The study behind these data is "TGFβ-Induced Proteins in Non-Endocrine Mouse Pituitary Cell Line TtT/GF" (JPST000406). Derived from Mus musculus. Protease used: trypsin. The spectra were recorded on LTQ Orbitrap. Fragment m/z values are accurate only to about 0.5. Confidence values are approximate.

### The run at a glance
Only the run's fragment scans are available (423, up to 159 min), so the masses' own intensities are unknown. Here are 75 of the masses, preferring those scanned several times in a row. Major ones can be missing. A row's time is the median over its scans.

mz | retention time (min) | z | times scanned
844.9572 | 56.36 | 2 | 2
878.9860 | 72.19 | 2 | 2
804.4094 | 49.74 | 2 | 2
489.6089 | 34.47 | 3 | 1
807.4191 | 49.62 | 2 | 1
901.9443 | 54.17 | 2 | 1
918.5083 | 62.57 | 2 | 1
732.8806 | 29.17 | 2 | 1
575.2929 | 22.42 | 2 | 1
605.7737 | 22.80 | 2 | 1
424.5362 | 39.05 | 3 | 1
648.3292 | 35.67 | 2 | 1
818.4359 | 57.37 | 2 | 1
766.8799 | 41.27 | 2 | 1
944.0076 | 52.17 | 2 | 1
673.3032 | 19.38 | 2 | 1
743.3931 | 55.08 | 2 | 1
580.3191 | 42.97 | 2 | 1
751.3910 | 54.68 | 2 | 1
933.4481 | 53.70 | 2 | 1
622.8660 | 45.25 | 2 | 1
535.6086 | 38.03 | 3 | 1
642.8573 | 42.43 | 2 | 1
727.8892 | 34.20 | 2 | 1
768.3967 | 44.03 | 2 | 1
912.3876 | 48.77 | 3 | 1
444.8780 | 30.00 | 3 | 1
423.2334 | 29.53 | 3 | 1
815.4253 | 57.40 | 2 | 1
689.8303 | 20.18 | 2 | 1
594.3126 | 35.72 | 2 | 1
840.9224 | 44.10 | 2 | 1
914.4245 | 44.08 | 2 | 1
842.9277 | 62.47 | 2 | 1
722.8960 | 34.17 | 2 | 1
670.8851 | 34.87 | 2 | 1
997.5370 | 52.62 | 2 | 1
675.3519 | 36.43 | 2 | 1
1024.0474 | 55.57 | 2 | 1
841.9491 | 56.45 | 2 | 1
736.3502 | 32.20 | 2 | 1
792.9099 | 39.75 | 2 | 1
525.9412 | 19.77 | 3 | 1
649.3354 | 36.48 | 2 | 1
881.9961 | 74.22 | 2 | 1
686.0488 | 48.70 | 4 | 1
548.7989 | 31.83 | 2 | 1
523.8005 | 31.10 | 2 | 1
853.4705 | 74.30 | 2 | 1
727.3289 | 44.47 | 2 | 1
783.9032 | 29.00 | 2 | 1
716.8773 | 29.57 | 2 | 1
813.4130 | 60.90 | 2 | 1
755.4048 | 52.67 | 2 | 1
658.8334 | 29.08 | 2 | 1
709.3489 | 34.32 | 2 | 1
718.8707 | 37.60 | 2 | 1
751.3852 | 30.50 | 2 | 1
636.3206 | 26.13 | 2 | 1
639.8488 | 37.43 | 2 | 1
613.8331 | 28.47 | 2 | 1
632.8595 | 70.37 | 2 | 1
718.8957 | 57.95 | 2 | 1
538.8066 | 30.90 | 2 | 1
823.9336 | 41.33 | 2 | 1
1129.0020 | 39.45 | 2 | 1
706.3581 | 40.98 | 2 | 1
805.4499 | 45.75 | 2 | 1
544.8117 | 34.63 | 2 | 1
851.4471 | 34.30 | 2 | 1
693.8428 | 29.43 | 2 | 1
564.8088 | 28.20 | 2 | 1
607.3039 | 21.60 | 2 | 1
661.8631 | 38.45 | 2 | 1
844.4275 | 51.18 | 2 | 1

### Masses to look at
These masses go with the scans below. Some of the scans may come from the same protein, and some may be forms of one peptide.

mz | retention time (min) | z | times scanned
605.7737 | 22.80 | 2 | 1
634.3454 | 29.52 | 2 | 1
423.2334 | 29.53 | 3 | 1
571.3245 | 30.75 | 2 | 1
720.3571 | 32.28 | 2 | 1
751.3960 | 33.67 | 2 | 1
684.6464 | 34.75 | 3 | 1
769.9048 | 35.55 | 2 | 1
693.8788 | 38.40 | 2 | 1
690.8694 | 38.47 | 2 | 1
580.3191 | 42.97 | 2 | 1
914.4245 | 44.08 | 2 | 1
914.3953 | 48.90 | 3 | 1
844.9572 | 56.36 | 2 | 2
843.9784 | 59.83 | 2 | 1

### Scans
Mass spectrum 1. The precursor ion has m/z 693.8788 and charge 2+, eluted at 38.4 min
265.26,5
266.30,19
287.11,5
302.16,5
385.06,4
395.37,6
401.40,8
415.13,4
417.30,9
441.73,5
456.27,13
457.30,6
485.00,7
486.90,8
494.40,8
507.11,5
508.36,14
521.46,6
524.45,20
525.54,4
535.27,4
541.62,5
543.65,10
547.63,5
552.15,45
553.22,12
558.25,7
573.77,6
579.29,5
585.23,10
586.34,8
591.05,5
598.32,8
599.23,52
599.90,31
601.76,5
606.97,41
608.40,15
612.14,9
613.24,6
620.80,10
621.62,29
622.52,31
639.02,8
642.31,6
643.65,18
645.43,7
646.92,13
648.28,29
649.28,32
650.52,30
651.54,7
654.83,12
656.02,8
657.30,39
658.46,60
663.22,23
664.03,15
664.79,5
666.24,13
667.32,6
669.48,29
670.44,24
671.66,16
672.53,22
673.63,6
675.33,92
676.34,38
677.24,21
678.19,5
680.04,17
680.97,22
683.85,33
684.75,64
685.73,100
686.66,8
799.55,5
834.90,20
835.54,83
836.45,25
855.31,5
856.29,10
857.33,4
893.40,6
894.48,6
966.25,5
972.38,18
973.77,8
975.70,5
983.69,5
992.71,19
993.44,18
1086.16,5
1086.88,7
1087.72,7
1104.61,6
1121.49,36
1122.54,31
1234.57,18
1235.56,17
First choice: TAQNHPMLVELK[+6.0201]
Assignment confidence: 99%
From: U6 snRNA-associated Sm-like protein LSm4 (Lsm4, Q9QXA5)
Labelled peaks: 266.30: y2 +LK[+6.0201], 395.37: y3 +E, 494.40: y4 +V, 835.54: y7 +PML, 972.38: y8 +H, 486.90: y8 2+, 643.65: y11 2+ +AQN, 415.13: b4, 552.15: b5 +H, 649.28: b6 +P, 893.40: b8 +ML, 1121.49: b10 +VE, 1234.57: b11 +L, 535.27: b5-NH3, 1104.61: b10-NH3, 684.75: parent-H2O 2+, 685.73: parent-NH3 2+, 553.22: b5 iso1, 836.45: y7 iso1, 1122.54: b10 iso1, 1235.56: b11 iso1

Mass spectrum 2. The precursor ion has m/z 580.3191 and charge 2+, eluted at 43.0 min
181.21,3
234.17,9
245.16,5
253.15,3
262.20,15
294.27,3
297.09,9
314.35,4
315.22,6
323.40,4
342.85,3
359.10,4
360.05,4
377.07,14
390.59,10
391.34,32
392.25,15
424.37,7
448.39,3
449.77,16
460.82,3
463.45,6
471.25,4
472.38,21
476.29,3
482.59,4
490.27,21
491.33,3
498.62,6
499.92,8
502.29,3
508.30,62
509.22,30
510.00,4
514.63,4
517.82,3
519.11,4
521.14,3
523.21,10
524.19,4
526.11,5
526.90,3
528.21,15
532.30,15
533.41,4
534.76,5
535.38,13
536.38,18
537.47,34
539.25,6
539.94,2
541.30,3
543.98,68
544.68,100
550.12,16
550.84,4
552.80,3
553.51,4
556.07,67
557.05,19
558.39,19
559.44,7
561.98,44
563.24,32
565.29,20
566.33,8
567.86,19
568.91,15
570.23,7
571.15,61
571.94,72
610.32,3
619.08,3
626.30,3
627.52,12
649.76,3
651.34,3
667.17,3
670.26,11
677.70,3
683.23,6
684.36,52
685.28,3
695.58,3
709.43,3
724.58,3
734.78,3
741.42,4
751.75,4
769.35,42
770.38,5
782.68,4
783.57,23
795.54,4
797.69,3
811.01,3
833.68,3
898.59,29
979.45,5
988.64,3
First choice: NFDVGHVPIR[+6.0201]
Assignment confidence: 99%
From: Methionine aminopeptidase 2 (Metap2, O08663)
Labelled peaks: 181.21: y1 +R[+6.0201], 294.27: y2 +I, 391.34: y3 +P, 490.27: y4 +V, 627.52: y5 +H, 684.36: y6 +G, 783.57: y7 +V, 898.59: y8 +D, 449.77: y8 2+, 262.20: b2 +NF, 377.07: b3 +D, 476.29: b4 +V, 670.26: b6 +GH, 769.35: b7 +V, 979.45: b9 +PI, 472.38: y4-H2O, 245.16: b2-NH3, 359.10: b3-H2O, 360.05: b3-NH3, 234.17: a2, 741.42: a7, 571.15: parent-H2O 2+, 491.33: y4 iso1, 685.28: y6 iso1, 770.38: b7 iso1

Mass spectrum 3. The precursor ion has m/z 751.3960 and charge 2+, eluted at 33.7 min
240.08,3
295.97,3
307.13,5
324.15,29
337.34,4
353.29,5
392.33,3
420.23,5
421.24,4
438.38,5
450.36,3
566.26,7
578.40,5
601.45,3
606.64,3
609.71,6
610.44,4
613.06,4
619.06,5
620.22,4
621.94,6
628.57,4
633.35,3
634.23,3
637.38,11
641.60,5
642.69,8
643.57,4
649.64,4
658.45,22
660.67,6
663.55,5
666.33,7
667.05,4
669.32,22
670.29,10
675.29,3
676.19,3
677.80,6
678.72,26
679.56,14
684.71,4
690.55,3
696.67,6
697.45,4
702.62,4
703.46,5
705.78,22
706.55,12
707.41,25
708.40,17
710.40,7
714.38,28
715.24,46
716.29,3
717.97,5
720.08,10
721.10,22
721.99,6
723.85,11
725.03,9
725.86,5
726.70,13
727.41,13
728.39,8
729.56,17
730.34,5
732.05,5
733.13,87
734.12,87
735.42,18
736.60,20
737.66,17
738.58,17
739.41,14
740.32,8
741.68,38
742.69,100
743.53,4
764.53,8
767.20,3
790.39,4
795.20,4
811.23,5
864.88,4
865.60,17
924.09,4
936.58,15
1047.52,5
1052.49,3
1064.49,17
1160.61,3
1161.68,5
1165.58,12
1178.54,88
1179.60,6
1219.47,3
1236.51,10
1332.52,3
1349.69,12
First choice: WHNQATGEQIAIK[+6.0201]
Assignment confidence: 99%
From: Inhibitor of nuclear factor kappa-B kinase subunit beta (Ikbkb, O88351)
Labelled peaks: 337.34: y3 +AIK[+6.0201], 450.36: y4 +I, 578.40: y5 +Q, 707.41: y6 +E, 764.53: y7 +G, 865.60: y8 +T, 936.58: y9 +A, 1064.49: y10 +Q, 1178.54: y11 +N, 658.45: y12 2+ +H, 324.15: b2 +WH, 438.38: b3 +N, 566.26: b4 +Q, 637.38: b5 +A, 1052.49: b9, 1165.58: b10 +I, 1236.51: b11 +A, 1349.69: b12 +I, 1047.52: y10-NH3, 1160.61: y11-H2O, 1161.68: y11-NH3, 420.23: b3-H2O, 1219.47: b11-NH3, 742.69: parent-H2O 2+, 1179.60: y11 iso1

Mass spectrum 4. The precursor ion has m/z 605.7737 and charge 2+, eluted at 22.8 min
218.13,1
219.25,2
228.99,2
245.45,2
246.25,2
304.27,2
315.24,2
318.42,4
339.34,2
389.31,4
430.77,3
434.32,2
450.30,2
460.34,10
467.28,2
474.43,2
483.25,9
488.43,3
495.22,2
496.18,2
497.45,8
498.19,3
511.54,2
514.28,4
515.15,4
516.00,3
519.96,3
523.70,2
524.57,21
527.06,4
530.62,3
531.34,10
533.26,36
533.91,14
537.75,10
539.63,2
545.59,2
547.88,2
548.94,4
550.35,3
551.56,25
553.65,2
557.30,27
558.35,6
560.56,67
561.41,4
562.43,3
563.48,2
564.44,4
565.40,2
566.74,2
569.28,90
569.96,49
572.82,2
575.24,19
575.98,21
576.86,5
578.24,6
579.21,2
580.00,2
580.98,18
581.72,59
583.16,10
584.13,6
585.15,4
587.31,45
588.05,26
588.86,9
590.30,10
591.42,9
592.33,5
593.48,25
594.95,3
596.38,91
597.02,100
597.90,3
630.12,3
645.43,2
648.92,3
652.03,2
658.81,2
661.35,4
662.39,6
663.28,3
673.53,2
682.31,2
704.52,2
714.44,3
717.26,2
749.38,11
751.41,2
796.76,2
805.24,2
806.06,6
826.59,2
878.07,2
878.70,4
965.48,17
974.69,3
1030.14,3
First choice: NMSESMAAAHR[+6.0201]
Assignment confidence: 95%
From: NEDD4 family-interacting protein 2 (Ndfip2, Q91ZP6)
Labelled peaks: 389.31: y3 +AHR[+6.0201], 460.34: y4 +A, 531.34: y5 +A, 749.38: y7 +SM, 965.48: y9 +SE, 483.25: y9 2+, 751.41: b7, 514.28: y5-NH3, 645.43: y6-NH3, 315.24: b3-H2O, 597.02: parent-H2O 2+

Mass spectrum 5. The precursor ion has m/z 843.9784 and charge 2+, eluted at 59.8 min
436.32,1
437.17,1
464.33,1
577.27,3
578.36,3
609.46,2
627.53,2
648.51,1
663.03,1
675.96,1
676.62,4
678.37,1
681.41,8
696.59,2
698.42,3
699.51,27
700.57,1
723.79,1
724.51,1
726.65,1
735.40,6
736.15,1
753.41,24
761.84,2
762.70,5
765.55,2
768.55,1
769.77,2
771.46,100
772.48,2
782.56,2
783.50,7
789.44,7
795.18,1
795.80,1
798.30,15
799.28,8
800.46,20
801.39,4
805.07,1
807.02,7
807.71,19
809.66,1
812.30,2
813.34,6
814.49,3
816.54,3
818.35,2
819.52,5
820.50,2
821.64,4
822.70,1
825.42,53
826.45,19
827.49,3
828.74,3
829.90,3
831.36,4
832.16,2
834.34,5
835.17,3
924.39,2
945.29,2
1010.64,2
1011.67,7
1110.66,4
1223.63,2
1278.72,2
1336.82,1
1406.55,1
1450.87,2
First choice: VHNLLVSSLDTVQAGK[+6.0201]
Assignment confidence: 90%
From: HEAT repeat-containing protein 5B (Heatr5b, Q8C547)
Labelled peaks: 609.46: y6, 1011.67: y10, 1110.66: y11 +V, 1223.63: y12 +L, 1450.87: y14 +NL, 577.27: b5, 676.62: b6 +V, 819.52: y8-H2O, 735.40: a7

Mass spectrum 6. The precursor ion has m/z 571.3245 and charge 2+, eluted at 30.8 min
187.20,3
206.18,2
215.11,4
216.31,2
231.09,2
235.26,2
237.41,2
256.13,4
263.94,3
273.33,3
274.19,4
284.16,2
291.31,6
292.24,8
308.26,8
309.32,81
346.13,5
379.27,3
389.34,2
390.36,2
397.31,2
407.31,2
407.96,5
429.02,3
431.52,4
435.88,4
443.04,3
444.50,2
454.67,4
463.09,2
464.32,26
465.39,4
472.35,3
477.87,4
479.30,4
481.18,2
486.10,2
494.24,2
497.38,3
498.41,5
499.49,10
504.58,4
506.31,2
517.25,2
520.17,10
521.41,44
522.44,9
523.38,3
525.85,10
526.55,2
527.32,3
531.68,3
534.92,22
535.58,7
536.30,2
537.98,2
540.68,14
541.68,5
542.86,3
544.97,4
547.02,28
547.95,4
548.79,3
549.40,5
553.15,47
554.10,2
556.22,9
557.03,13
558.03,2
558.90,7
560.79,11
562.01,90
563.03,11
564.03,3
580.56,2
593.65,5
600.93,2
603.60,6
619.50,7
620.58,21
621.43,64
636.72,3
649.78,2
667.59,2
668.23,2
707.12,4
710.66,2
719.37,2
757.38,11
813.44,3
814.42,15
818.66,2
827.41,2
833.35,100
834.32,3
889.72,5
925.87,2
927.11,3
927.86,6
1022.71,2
First choice: TLIGHVPDQR[+6.0201]
Assignment confidence: 99%
From: Phosphoenolpyruvate carboxykinase [GTP], mitochondrial (Pck2, Q8BH04)
Labelled peaks: 309.32: y2 +QR[+6.0201], 521.41: y4 +PD, 620.58: y5 +V, 757.38: y6 +H, 814.42: y7 +G, 464.32: y8 2+ +I, 215.11: b2 +TL, 621.43: b6, 833.35: b8 +PD, 291.31: y2-H2O, 292.24: y2-NH3, 407.31: y3-NH3, 187.20: a2, 562.01: parent-H2O 2+, 834.32: b8 iso1

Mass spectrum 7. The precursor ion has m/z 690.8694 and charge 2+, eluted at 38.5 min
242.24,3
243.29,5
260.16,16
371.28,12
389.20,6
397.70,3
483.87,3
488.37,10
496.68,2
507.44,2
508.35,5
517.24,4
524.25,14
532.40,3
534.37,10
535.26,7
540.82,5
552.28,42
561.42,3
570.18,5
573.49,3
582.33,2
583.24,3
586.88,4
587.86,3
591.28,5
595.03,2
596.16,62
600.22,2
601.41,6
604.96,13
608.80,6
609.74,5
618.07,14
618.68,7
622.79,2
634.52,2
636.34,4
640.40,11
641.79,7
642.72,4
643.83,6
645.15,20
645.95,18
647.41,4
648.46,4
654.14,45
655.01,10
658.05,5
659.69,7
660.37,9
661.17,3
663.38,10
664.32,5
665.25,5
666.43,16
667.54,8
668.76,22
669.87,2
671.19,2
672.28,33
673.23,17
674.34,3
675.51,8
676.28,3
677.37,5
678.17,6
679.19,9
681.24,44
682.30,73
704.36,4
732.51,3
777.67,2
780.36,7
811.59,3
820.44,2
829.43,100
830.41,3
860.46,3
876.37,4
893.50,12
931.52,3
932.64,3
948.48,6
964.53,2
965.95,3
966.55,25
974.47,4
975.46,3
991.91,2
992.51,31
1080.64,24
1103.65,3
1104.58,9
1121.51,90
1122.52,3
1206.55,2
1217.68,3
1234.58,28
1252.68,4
Relative to scan 1, this peptide measures about 6.02 Da lighter. The peaks in common include scan 1's b5, b8, b10 and b11. Shifted by that mass: scan 1's y2 to 260.16, y3 to 389.20, y4 to 488.37, y7 to 829.43, y8 to 966.55.
First choice: TAQNHPMLVELK
Assignment confidence: 99%
From: U6 snRNA-associated Sm-like protein LSm4 (Lsm4, Q9QXA5)
Labelled peaks: 260.16: y2 +LK, 389.20: y3 +E, 488.37: y4 +V, 601.41: y5 +L, 732.51: y6 +M, 829.43: y7 +P, 966.55: y8 +H, 1080.64: y9 +N, 604.96: y10 2+ +Q, 640.40: y11 2+ +A, 552.28: b5, 780.36: b7 +PM, 893.50: b8 +L, 992.51: b9 +V, 1121.51: b10 +E, 1234.58: b11 +L, 618.07: b11 2+, 242.24: y2-H2O, 371.28: y3-H2O, 948.48: y8-H2O, 534.37: b5-H2O, 876.37: b8-NH3, 974.47: b9-H2O, 1104.58: b10-NH3, 1217.68: b11-NH3, 524.25: a5, 964.53: a9, 682.30: parent-H2O 2+, 830.41: y7 iso1, 1122.52: b10 iso1

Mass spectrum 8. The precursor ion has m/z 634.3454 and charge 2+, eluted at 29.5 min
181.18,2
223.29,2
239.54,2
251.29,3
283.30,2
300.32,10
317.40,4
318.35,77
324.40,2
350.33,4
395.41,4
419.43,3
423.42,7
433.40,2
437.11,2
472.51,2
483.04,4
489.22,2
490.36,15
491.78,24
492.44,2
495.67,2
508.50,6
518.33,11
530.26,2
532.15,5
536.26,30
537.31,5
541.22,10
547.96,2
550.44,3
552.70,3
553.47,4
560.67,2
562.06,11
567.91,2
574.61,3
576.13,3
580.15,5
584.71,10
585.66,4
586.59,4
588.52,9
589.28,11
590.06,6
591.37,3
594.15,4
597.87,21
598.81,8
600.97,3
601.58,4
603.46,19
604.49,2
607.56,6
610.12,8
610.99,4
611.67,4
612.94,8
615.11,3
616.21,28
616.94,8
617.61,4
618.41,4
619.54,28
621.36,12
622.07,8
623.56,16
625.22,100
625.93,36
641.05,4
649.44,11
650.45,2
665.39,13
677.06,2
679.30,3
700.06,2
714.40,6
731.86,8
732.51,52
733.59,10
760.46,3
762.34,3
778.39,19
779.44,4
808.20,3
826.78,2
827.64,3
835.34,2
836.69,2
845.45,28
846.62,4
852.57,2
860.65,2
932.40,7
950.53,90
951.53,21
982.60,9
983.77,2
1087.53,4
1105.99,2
First choice: VSVHIIEGDHR[+6.0201]
Assignment confidence: 99%
From: Fatty acid synthase (Fasn, P19096)
Labelled peaks: 181.18: y1 +R[+6.0201], 318.35: y2 +H, 490.36: y4 +GD, 619.54: y5 +E, 732.51: y6 +I, 845.45: y7 +I, 982.60: y8 +H, 491.78: y8 2+, 541.22: y9 2+ +V, 584.71: y10 2+ +S, 536.26: b5, 649.44: b6 +I, 778.39: b7 +E, 950.53: b9 +GD, 1087.53: b10 +H, 300.32: y2-H2O, 714.40: y6-H2O, 518.33: b5-H2O, 760.46: b7-H2O, 395.41: a4, 625.22: parent-H2O 2+, 537.31: b5 iso1, 650.45: b6 iso1, 733.59: y6 iso1, 779.44: b7 iso1, 846.62: y7 iso1, 951.53: b9 iso1, 983.77: y8 iso1

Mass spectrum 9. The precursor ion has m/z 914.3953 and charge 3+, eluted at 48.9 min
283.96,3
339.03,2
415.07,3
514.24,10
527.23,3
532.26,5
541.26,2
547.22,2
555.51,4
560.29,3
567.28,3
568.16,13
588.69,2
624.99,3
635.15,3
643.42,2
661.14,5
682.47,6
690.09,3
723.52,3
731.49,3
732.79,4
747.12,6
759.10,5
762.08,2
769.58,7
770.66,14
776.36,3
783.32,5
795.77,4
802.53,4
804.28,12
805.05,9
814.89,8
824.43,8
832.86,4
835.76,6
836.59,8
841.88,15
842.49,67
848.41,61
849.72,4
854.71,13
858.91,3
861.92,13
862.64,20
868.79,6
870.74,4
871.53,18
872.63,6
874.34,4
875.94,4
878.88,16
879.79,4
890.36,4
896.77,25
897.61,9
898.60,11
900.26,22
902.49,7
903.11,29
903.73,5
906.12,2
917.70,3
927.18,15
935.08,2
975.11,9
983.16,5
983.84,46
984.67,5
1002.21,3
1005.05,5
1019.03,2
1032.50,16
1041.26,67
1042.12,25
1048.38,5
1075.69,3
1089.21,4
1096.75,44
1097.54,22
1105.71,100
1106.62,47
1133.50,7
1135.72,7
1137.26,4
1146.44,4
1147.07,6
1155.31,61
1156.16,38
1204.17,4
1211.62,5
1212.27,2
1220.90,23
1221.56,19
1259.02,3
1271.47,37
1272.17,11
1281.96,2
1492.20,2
First choice: SLTMVEDNEDDDEDGEELLHHHR[+6.0201]
Assignment confidence: 99%
From: Prelamin-A/C (Lmna, P48678)
Labelled peaks: 1133.50: y9, 804.28: y13 2+, 861.92: y14 2+ +D, 983.84: y16 2+ +NE, 1041.26: y17 2+ +D, 1105.71: y18 2+ +E, 1155.31: y19 2+ +V, 770.66: y19 3+, 1220.90: y20 2+ +M, 1271.47: y21 2+ +T, 532.26: b5, 776.36: b7 +ED, 890.36: b8 +N, 854.71: b22 3+, 514.24: b5-H2O, 824.43: b15-H2O 2+, 1272.17: b22-H2O 2+

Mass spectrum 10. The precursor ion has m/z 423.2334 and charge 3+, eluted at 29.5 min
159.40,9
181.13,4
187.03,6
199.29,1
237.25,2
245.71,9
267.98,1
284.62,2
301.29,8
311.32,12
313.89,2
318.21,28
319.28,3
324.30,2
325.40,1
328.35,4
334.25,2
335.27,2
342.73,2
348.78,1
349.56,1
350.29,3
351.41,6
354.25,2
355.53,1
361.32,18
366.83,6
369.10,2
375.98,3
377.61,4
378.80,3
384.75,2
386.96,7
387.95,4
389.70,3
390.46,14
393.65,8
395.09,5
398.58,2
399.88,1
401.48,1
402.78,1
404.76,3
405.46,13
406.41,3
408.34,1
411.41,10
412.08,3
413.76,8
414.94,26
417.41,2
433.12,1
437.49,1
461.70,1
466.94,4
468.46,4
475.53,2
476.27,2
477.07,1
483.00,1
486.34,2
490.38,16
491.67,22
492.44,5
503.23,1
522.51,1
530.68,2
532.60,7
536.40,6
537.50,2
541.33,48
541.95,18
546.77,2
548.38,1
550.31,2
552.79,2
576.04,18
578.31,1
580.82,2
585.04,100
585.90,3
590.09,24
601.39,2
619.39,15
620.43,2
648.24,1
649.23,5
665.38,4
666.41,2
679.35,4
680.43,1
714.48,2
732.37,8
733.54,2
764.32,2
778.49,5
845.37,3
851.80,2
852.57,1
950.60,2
The same neutral mass as scan 8, at another charge and at about the same time. The peaks in common include scan 8's y2, y4, y5, y6, y7, y8 2+, y9 2+ and y10 2+.
First choice: VSVHIIEGDHR[+6.0201]
Assignment confidence: 99%
From: Fatty acid synthase (Fasn, P19096)
Labelled peaks: 181.13: y1 +R[+6.0201], 318.21: y2 +H, 490.38: y4 +GD, 245.71: y4 2+, 619.39: y5 +E, 732.37: y6 +I, 366.83: y6 2+, 845.37: y7 +I, 491.67: y8 2+ +H, 541.33: y9 2+ +V, 361.32: y9 3+, 585.04: y10 2+ +S, 187.03: b2 +VS, 536.40: b5 +VHI, 778.49: b7 +IE, 950.60: b9 +GD, 576.04: y10-H2O 2+, 537.50: b5 iso1, 620.43: y5 iso1, 733.54: y6 iso1

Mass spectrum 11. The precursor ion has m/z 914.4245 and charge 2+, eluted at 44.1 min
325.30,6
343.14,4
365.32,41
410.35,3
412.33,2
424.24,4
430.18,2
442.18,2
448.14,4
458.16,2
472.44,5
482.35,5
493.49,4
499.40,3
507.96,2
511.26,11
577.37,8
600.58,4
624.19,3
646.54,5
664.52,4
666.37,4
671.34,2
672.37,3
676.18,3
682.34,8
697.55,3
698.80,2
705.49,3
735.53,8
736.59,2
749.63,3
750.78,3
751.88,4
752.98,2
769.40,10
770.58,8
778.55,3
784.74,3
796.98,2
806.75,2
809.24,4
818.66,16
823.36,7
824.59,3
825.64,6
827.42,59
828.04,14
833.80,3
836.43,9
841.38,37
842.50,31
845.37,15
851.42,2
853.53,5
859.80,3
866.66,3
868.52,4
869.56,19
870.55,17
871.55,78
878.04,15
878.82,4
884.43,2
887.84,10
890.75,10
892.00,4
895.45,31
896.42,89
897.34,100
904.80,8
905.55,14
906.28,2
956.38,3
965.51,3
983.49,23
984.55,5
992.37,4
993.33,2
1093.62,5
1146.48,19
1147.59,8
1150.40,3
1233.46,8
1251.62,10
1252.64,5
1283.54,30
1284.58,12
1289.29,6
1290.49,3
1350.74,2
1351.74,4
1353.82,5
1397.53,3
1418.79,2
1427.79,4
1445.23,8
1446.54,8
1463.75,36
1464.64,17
First choice: SSPC[+57.0215]IHYFTGTPDPSR[+6.0201]
Assignment confidence: 99%
From: Secernin-1 (Scrn1, Q9CZC8)
Labelled peaks: 365.32: y3 +PSR[+6.0201], 577.37: y5 +PD, 735.53: y7 +GT, 836.43: y8 +T, 983.49: y9 +F, 1146.48: y10 +Y, 1283.54: y11 +H, 682.34: b6, 845.37: b7 +Y, 992.37: b8 +F, 1093.62: b9 +T, 1150.40: b10 +G, 1251.62: b11 +T, 1463.75: b13 +PD, 965.51: y9-H2O, 1233.46: b11-H2O, 827.42: y14 2+ or b7-H2O, 905.55: parent-H2O 2+, 736.59: y7 iso1, 984.55: y9 iso1, 993.33: b8 iso1, 1147.59: y10 iso1, 1252.64: b11 iso1, 1284.58: y11 iso1, 1464.64: b13 iso1

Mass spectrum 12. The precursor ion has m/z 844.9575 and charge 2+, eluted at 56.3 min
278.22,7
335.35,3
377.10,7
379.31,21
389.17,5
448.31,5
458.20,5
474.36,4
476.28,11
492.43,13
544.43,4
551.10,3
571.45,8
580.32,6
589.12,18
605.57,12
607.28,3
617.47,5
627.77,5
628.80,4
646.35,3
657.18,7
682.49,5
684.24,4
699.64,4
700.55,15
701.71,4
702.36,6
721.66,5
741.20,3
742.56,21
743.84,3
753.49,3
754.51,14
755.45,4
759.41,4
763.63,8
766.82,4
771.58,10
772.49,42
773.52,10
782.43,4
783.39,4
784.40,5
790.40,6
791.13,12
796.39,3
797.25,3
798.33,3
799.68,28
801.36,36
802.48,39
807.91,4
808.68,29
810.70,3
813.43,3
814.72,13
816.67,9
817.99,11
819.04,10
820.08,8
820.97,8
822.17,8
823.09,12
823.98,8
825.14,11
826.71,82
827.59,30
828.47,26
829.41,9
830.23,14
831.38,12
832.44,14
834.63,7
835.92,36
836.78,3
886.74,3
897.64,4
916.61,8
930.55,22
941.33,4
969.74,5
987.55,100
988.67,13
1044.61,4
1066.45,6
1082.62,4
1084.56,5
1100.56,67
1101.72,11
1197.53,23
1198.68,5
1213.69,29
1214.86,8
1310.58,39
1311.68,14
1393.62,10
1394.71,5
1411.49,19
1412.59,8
First choice: SC[+57.0215]EVIIGSTHILTPR[+6.0201]
Assignment confidence: 99%
From: Syntaxin-binding protein 3 (Stxbp3, Q60770)
Labelled peaks: 278.22: y2 +PR[+6.0201], 379.31: y3 +T, 492.43: y4 +L, 742.56: y6 +HI, 930.55: y8 +ST, 987.55: y9 +G, 1100.56: y10 +I, 1213.69: y11 +I, 607.28: y11 2+, 801.36: y14 2+ +C[+57.0215]EV, 377.10: b3 +SC[+57.0215]E, 589.12: b5 +VI, 702.36: b6 +I, 759.41: b7 +G, 1084.56: b10 +STH, 1197.53: b11 +I, 1310.58: b12 +L, 474.36: y4-H2O, 1082.62: y10-H2O, 458.20: b4-H2O, 684.24: b6-H2O, 1066.45: b10-H2O, 1393.62: b13-H2O, 835.92: parent-H2O 2+, 988.67: y9 iso1, 1101.72: y10 iso1, 1198.68: b11 iso1, 1214.86: y11 iso1, 1311.68: b12 iso1, 1394.71: b13-H2O iso1

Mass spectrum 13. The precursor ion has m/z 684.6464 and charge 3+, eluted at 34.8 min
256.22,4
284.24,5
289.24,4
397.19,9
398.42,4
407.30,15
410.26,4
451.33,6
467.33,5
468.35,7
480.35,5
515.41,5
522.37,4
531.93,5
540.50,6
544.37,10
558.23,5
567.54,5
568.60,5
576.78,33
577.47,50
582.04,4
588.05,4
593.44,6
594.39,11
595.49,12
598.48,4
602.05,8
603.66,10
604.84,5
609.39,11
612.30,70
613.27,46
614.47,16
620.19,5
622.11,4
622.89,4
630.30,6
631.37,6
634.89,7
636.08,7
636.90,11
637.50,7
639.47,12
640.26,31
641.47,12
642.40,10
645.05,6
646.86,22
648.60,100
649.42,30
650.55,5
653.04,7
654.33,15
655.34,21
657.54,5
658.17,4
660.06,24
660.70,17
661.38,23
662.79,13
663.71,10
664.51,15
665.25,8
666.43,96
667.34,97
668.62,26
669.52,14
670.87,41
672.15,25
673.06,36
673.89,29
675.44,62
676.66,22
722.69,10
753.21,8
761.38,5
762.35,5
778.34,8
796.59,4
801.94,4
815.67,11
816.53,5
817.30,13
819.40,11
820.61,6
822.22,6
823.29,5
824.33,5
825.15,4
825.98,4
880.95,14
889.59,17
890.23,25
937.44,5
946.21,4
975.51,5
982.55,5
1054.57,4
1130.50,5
First choice: NC[+57.0215]EQC[+57.0215]K[+6.0201]PFYFQHPER[+6.0201]
Assignment confidence: 50%
From: Laminin subunit beta-1 (Lamb1, P02469), if the peptide is right
Labelled peaks: 407.30: y3 +PER[+6.0201], 544.37: y4 +H, 819.40: y6 +FQ, 982.55: y7 +Y, 889.59: y13 2+, 646.86: y14 3+ +C[+57.0215], 654.33: y5-H2O, 655.34: y5-NH3, 672.15: y5 or y10-H2O 2+

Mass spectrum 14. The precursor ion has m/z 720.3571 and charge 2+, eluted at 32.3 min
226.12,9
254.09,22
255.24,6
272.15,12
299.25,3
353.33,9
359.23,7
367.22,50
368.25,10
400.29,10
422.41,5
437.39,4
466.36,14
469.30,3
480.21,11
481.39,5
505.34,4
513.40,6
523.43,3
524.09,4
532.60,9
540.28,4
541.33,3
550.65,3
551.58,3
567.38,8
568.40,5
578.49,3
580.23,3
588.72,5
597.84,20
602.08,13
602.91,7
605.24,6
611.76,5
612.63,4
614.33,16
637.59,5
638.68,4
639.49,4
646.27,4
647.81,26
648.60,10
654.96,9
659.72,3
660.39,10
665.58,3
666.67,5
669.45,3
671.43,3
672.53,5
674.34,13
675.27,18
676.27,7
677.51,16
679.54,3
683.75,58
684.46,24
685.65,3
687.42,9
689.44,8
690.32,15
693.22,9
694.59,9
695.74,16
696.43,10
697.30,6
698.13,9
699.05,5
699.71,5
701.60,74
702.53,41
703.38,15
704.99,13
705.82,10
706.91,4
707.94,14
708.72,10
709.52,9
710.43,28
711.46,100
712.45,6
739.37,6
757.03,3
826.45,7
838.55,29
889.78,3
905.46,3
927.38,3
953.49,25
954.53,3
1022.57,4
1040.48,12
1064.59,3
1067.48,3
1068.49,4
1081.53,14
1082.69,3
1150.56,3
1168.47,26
First choice: MNLQDHSTLQPR
Assignment confidence: 99%
From: Pleckstrin homology-like domain family B member 2 (Phldb2, Q8K1N2)
Labelled peaks: 272.15: y2 +PR, 400.29: y3 +Q, 513.40: y4 +L, 614.33: y5 +T, 701.60: y6 +S, 838.55: y7 +H, 953.49: y8 +D, 1081.53: y9 +Q, 597.84: y10 2+ +L, 654.96: y11 2+ +N, 359.23: b3 +MNL, 602.08: b5 +QD, 739.37: b6 +H, 826.45: b7 +S, 927.38: b8 +T, 1040.48: b9 +L, 1168.47: b10 +Q, 254.09: y2-H2O, 684.46: y6-NH3, 1064.59: y9-NH3, 469.30: b4-H2O, 1022.57: b9-H2O, 1150.56: b10-H2O, 711.46: parent-H2O 2+, 685.65: y6-NH3 iso1, 702.53: y6 iso1, 954.53: y8 iso1, 1082.69: y9 iso1

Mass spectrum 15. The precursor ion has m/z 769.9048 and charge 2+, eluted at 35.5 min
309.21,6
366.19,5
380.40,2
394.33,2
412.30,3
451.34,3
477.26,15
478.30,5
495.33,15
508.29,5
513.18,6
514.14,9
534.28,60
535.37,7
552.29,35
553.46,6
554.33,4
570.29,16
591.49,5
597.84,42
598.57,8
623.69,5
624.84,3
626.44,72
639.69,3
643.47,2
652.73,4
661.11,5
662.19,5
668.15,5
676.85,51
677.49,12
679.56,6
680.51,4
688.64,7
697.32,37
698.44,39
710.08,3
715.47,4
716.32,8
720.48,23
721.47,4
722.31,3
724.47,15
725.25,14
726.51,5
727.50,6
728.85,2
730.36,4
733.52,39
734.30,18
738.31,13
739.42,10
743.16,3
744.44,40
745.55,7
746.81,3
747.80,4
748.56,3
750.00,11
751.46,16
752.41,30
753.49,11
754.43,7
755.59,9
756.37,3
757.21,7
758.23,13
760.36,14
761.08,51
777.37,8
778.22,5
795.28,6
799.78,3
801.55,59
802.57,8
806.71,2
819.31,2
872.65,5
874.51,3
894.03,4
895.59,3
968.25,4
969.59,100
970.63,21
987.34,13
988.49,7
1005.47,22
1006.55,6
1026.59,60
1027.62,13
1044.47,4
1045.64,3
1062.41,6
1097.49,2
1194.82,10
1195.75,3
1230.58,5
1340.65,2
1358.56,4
First choice: GETGPAGPAGPIGPAGAR[+6.0201]
Assignment confidence: 99%
From: Collagen alpha-1(I) chain (Col1a1, P11087)
Labelled peaks: 309.21: y3 +GAR[+6.0201], 477.26: y5 +PA, 534.28: y6 +G, 744.44: y8 +PI, 801.55: y9 +G, 969.59: y11 +PA, 1026.59: y12 +G, 514.14: y12 2+, 1194.82: y14 +PA, 597.84: y14 2+, 626.44: y15 2+ +G, 676.85: y16 2+ +T, 513.18: b6, 570.29: b7 +G, 738.31: b9 +PA, 795.28: b10 +G, 1005.47: b12 +PI, 1230.58: b15 +GPA, 726.51: y8-H2O, 727.50: y8-NH3, 495.33: b6-H2O, 552.29: b7-H2O, 777.37: b10-H2O, 1044.47: b13-H2O, 1340.65: b17-H2O, 761.08: parent-H2O 2+, 478.30: y5 iso1, 535.37: y6 iso1, 553.46: b7-H2O iso1, 745.55: y8 iso1, 778.22: b10-H2O iso1, 802.57: y9 iso1, 970.63: y11 iso1, 1006.55: b12 iso1, 1027.62: y12 iso1, 1045.64: b13-H2O iso1, 1195.75: y14 iso1

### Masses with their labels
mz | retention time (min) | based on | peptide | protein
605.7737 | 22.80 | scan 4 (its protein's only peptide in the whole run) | NMSESMAAAHR[+6.0201] | Ndfip2 (rests on one peptide)
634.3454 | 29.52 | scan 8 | VSVHIIEGDHR[+6.0201] | Fasn
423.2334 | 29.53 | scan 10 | VSVHIIEGDHR[+6.0201] | Fasn
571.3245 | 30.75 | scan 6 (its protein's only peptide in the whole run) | TLIGHVPDQR[+6.0201] | Pck2 (rests on one peptide)
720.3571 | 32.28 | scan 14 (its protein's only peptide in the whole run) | MNLQDHSTLQPR | Phldb2 (rests on one peptide)
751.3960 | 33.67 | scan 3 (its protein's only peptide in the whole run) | WHNQATGEQIAIK[+6.0201] | Ikbkb (rests on one peptide)
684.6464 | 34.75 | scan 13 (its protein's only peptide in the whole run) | NC[+57.0215]EQC[+57.0215]K[+6.0201]PFYFQHPER[+6.0201] (only a guess) | Lamb1, if the peptide is right (rests on one peptide)
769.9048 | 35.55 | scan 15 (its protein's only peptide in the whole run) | GETGPAGPAGPIGPAGAR[+6.0201] | Col1a1 (rests on one peptide)
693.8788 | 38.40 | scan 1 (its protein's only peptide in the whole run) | TAQNHPMLVELK[+6.0201] | Lsm4 (rests on one peptide)
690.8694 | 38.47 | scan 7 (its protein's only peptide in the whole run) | TAQNHPMLVELK | Lsm4 (rests on one peptide)
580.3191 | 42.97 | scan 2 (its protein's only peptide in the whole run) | NFDVGHVPIR[+6.0201] | Metap2 (rests on one peptide)
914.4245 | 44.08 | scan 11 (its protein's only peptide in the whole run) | SSPC[+57.0215]IHYFTGTPDPSR[+6.0201] | Scrn1 (rests on one peptide)
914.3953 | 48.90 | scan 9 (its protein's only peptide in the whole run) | SLTMVEDNEDDDEDGEELLHHHR[+6.0201] | Lmna (rests on one peptide)
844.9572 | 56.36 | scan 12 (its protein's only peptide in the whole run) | SC[+57.0215]EVIIGSTHILTPR[+6.0201] | Stxbp3 (rests on one peptide)
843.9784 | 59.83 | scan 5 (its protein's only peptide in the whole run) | VHNLLVSSLDTVQAGK[+6.0201] | Heatr5b (rests on one peptide)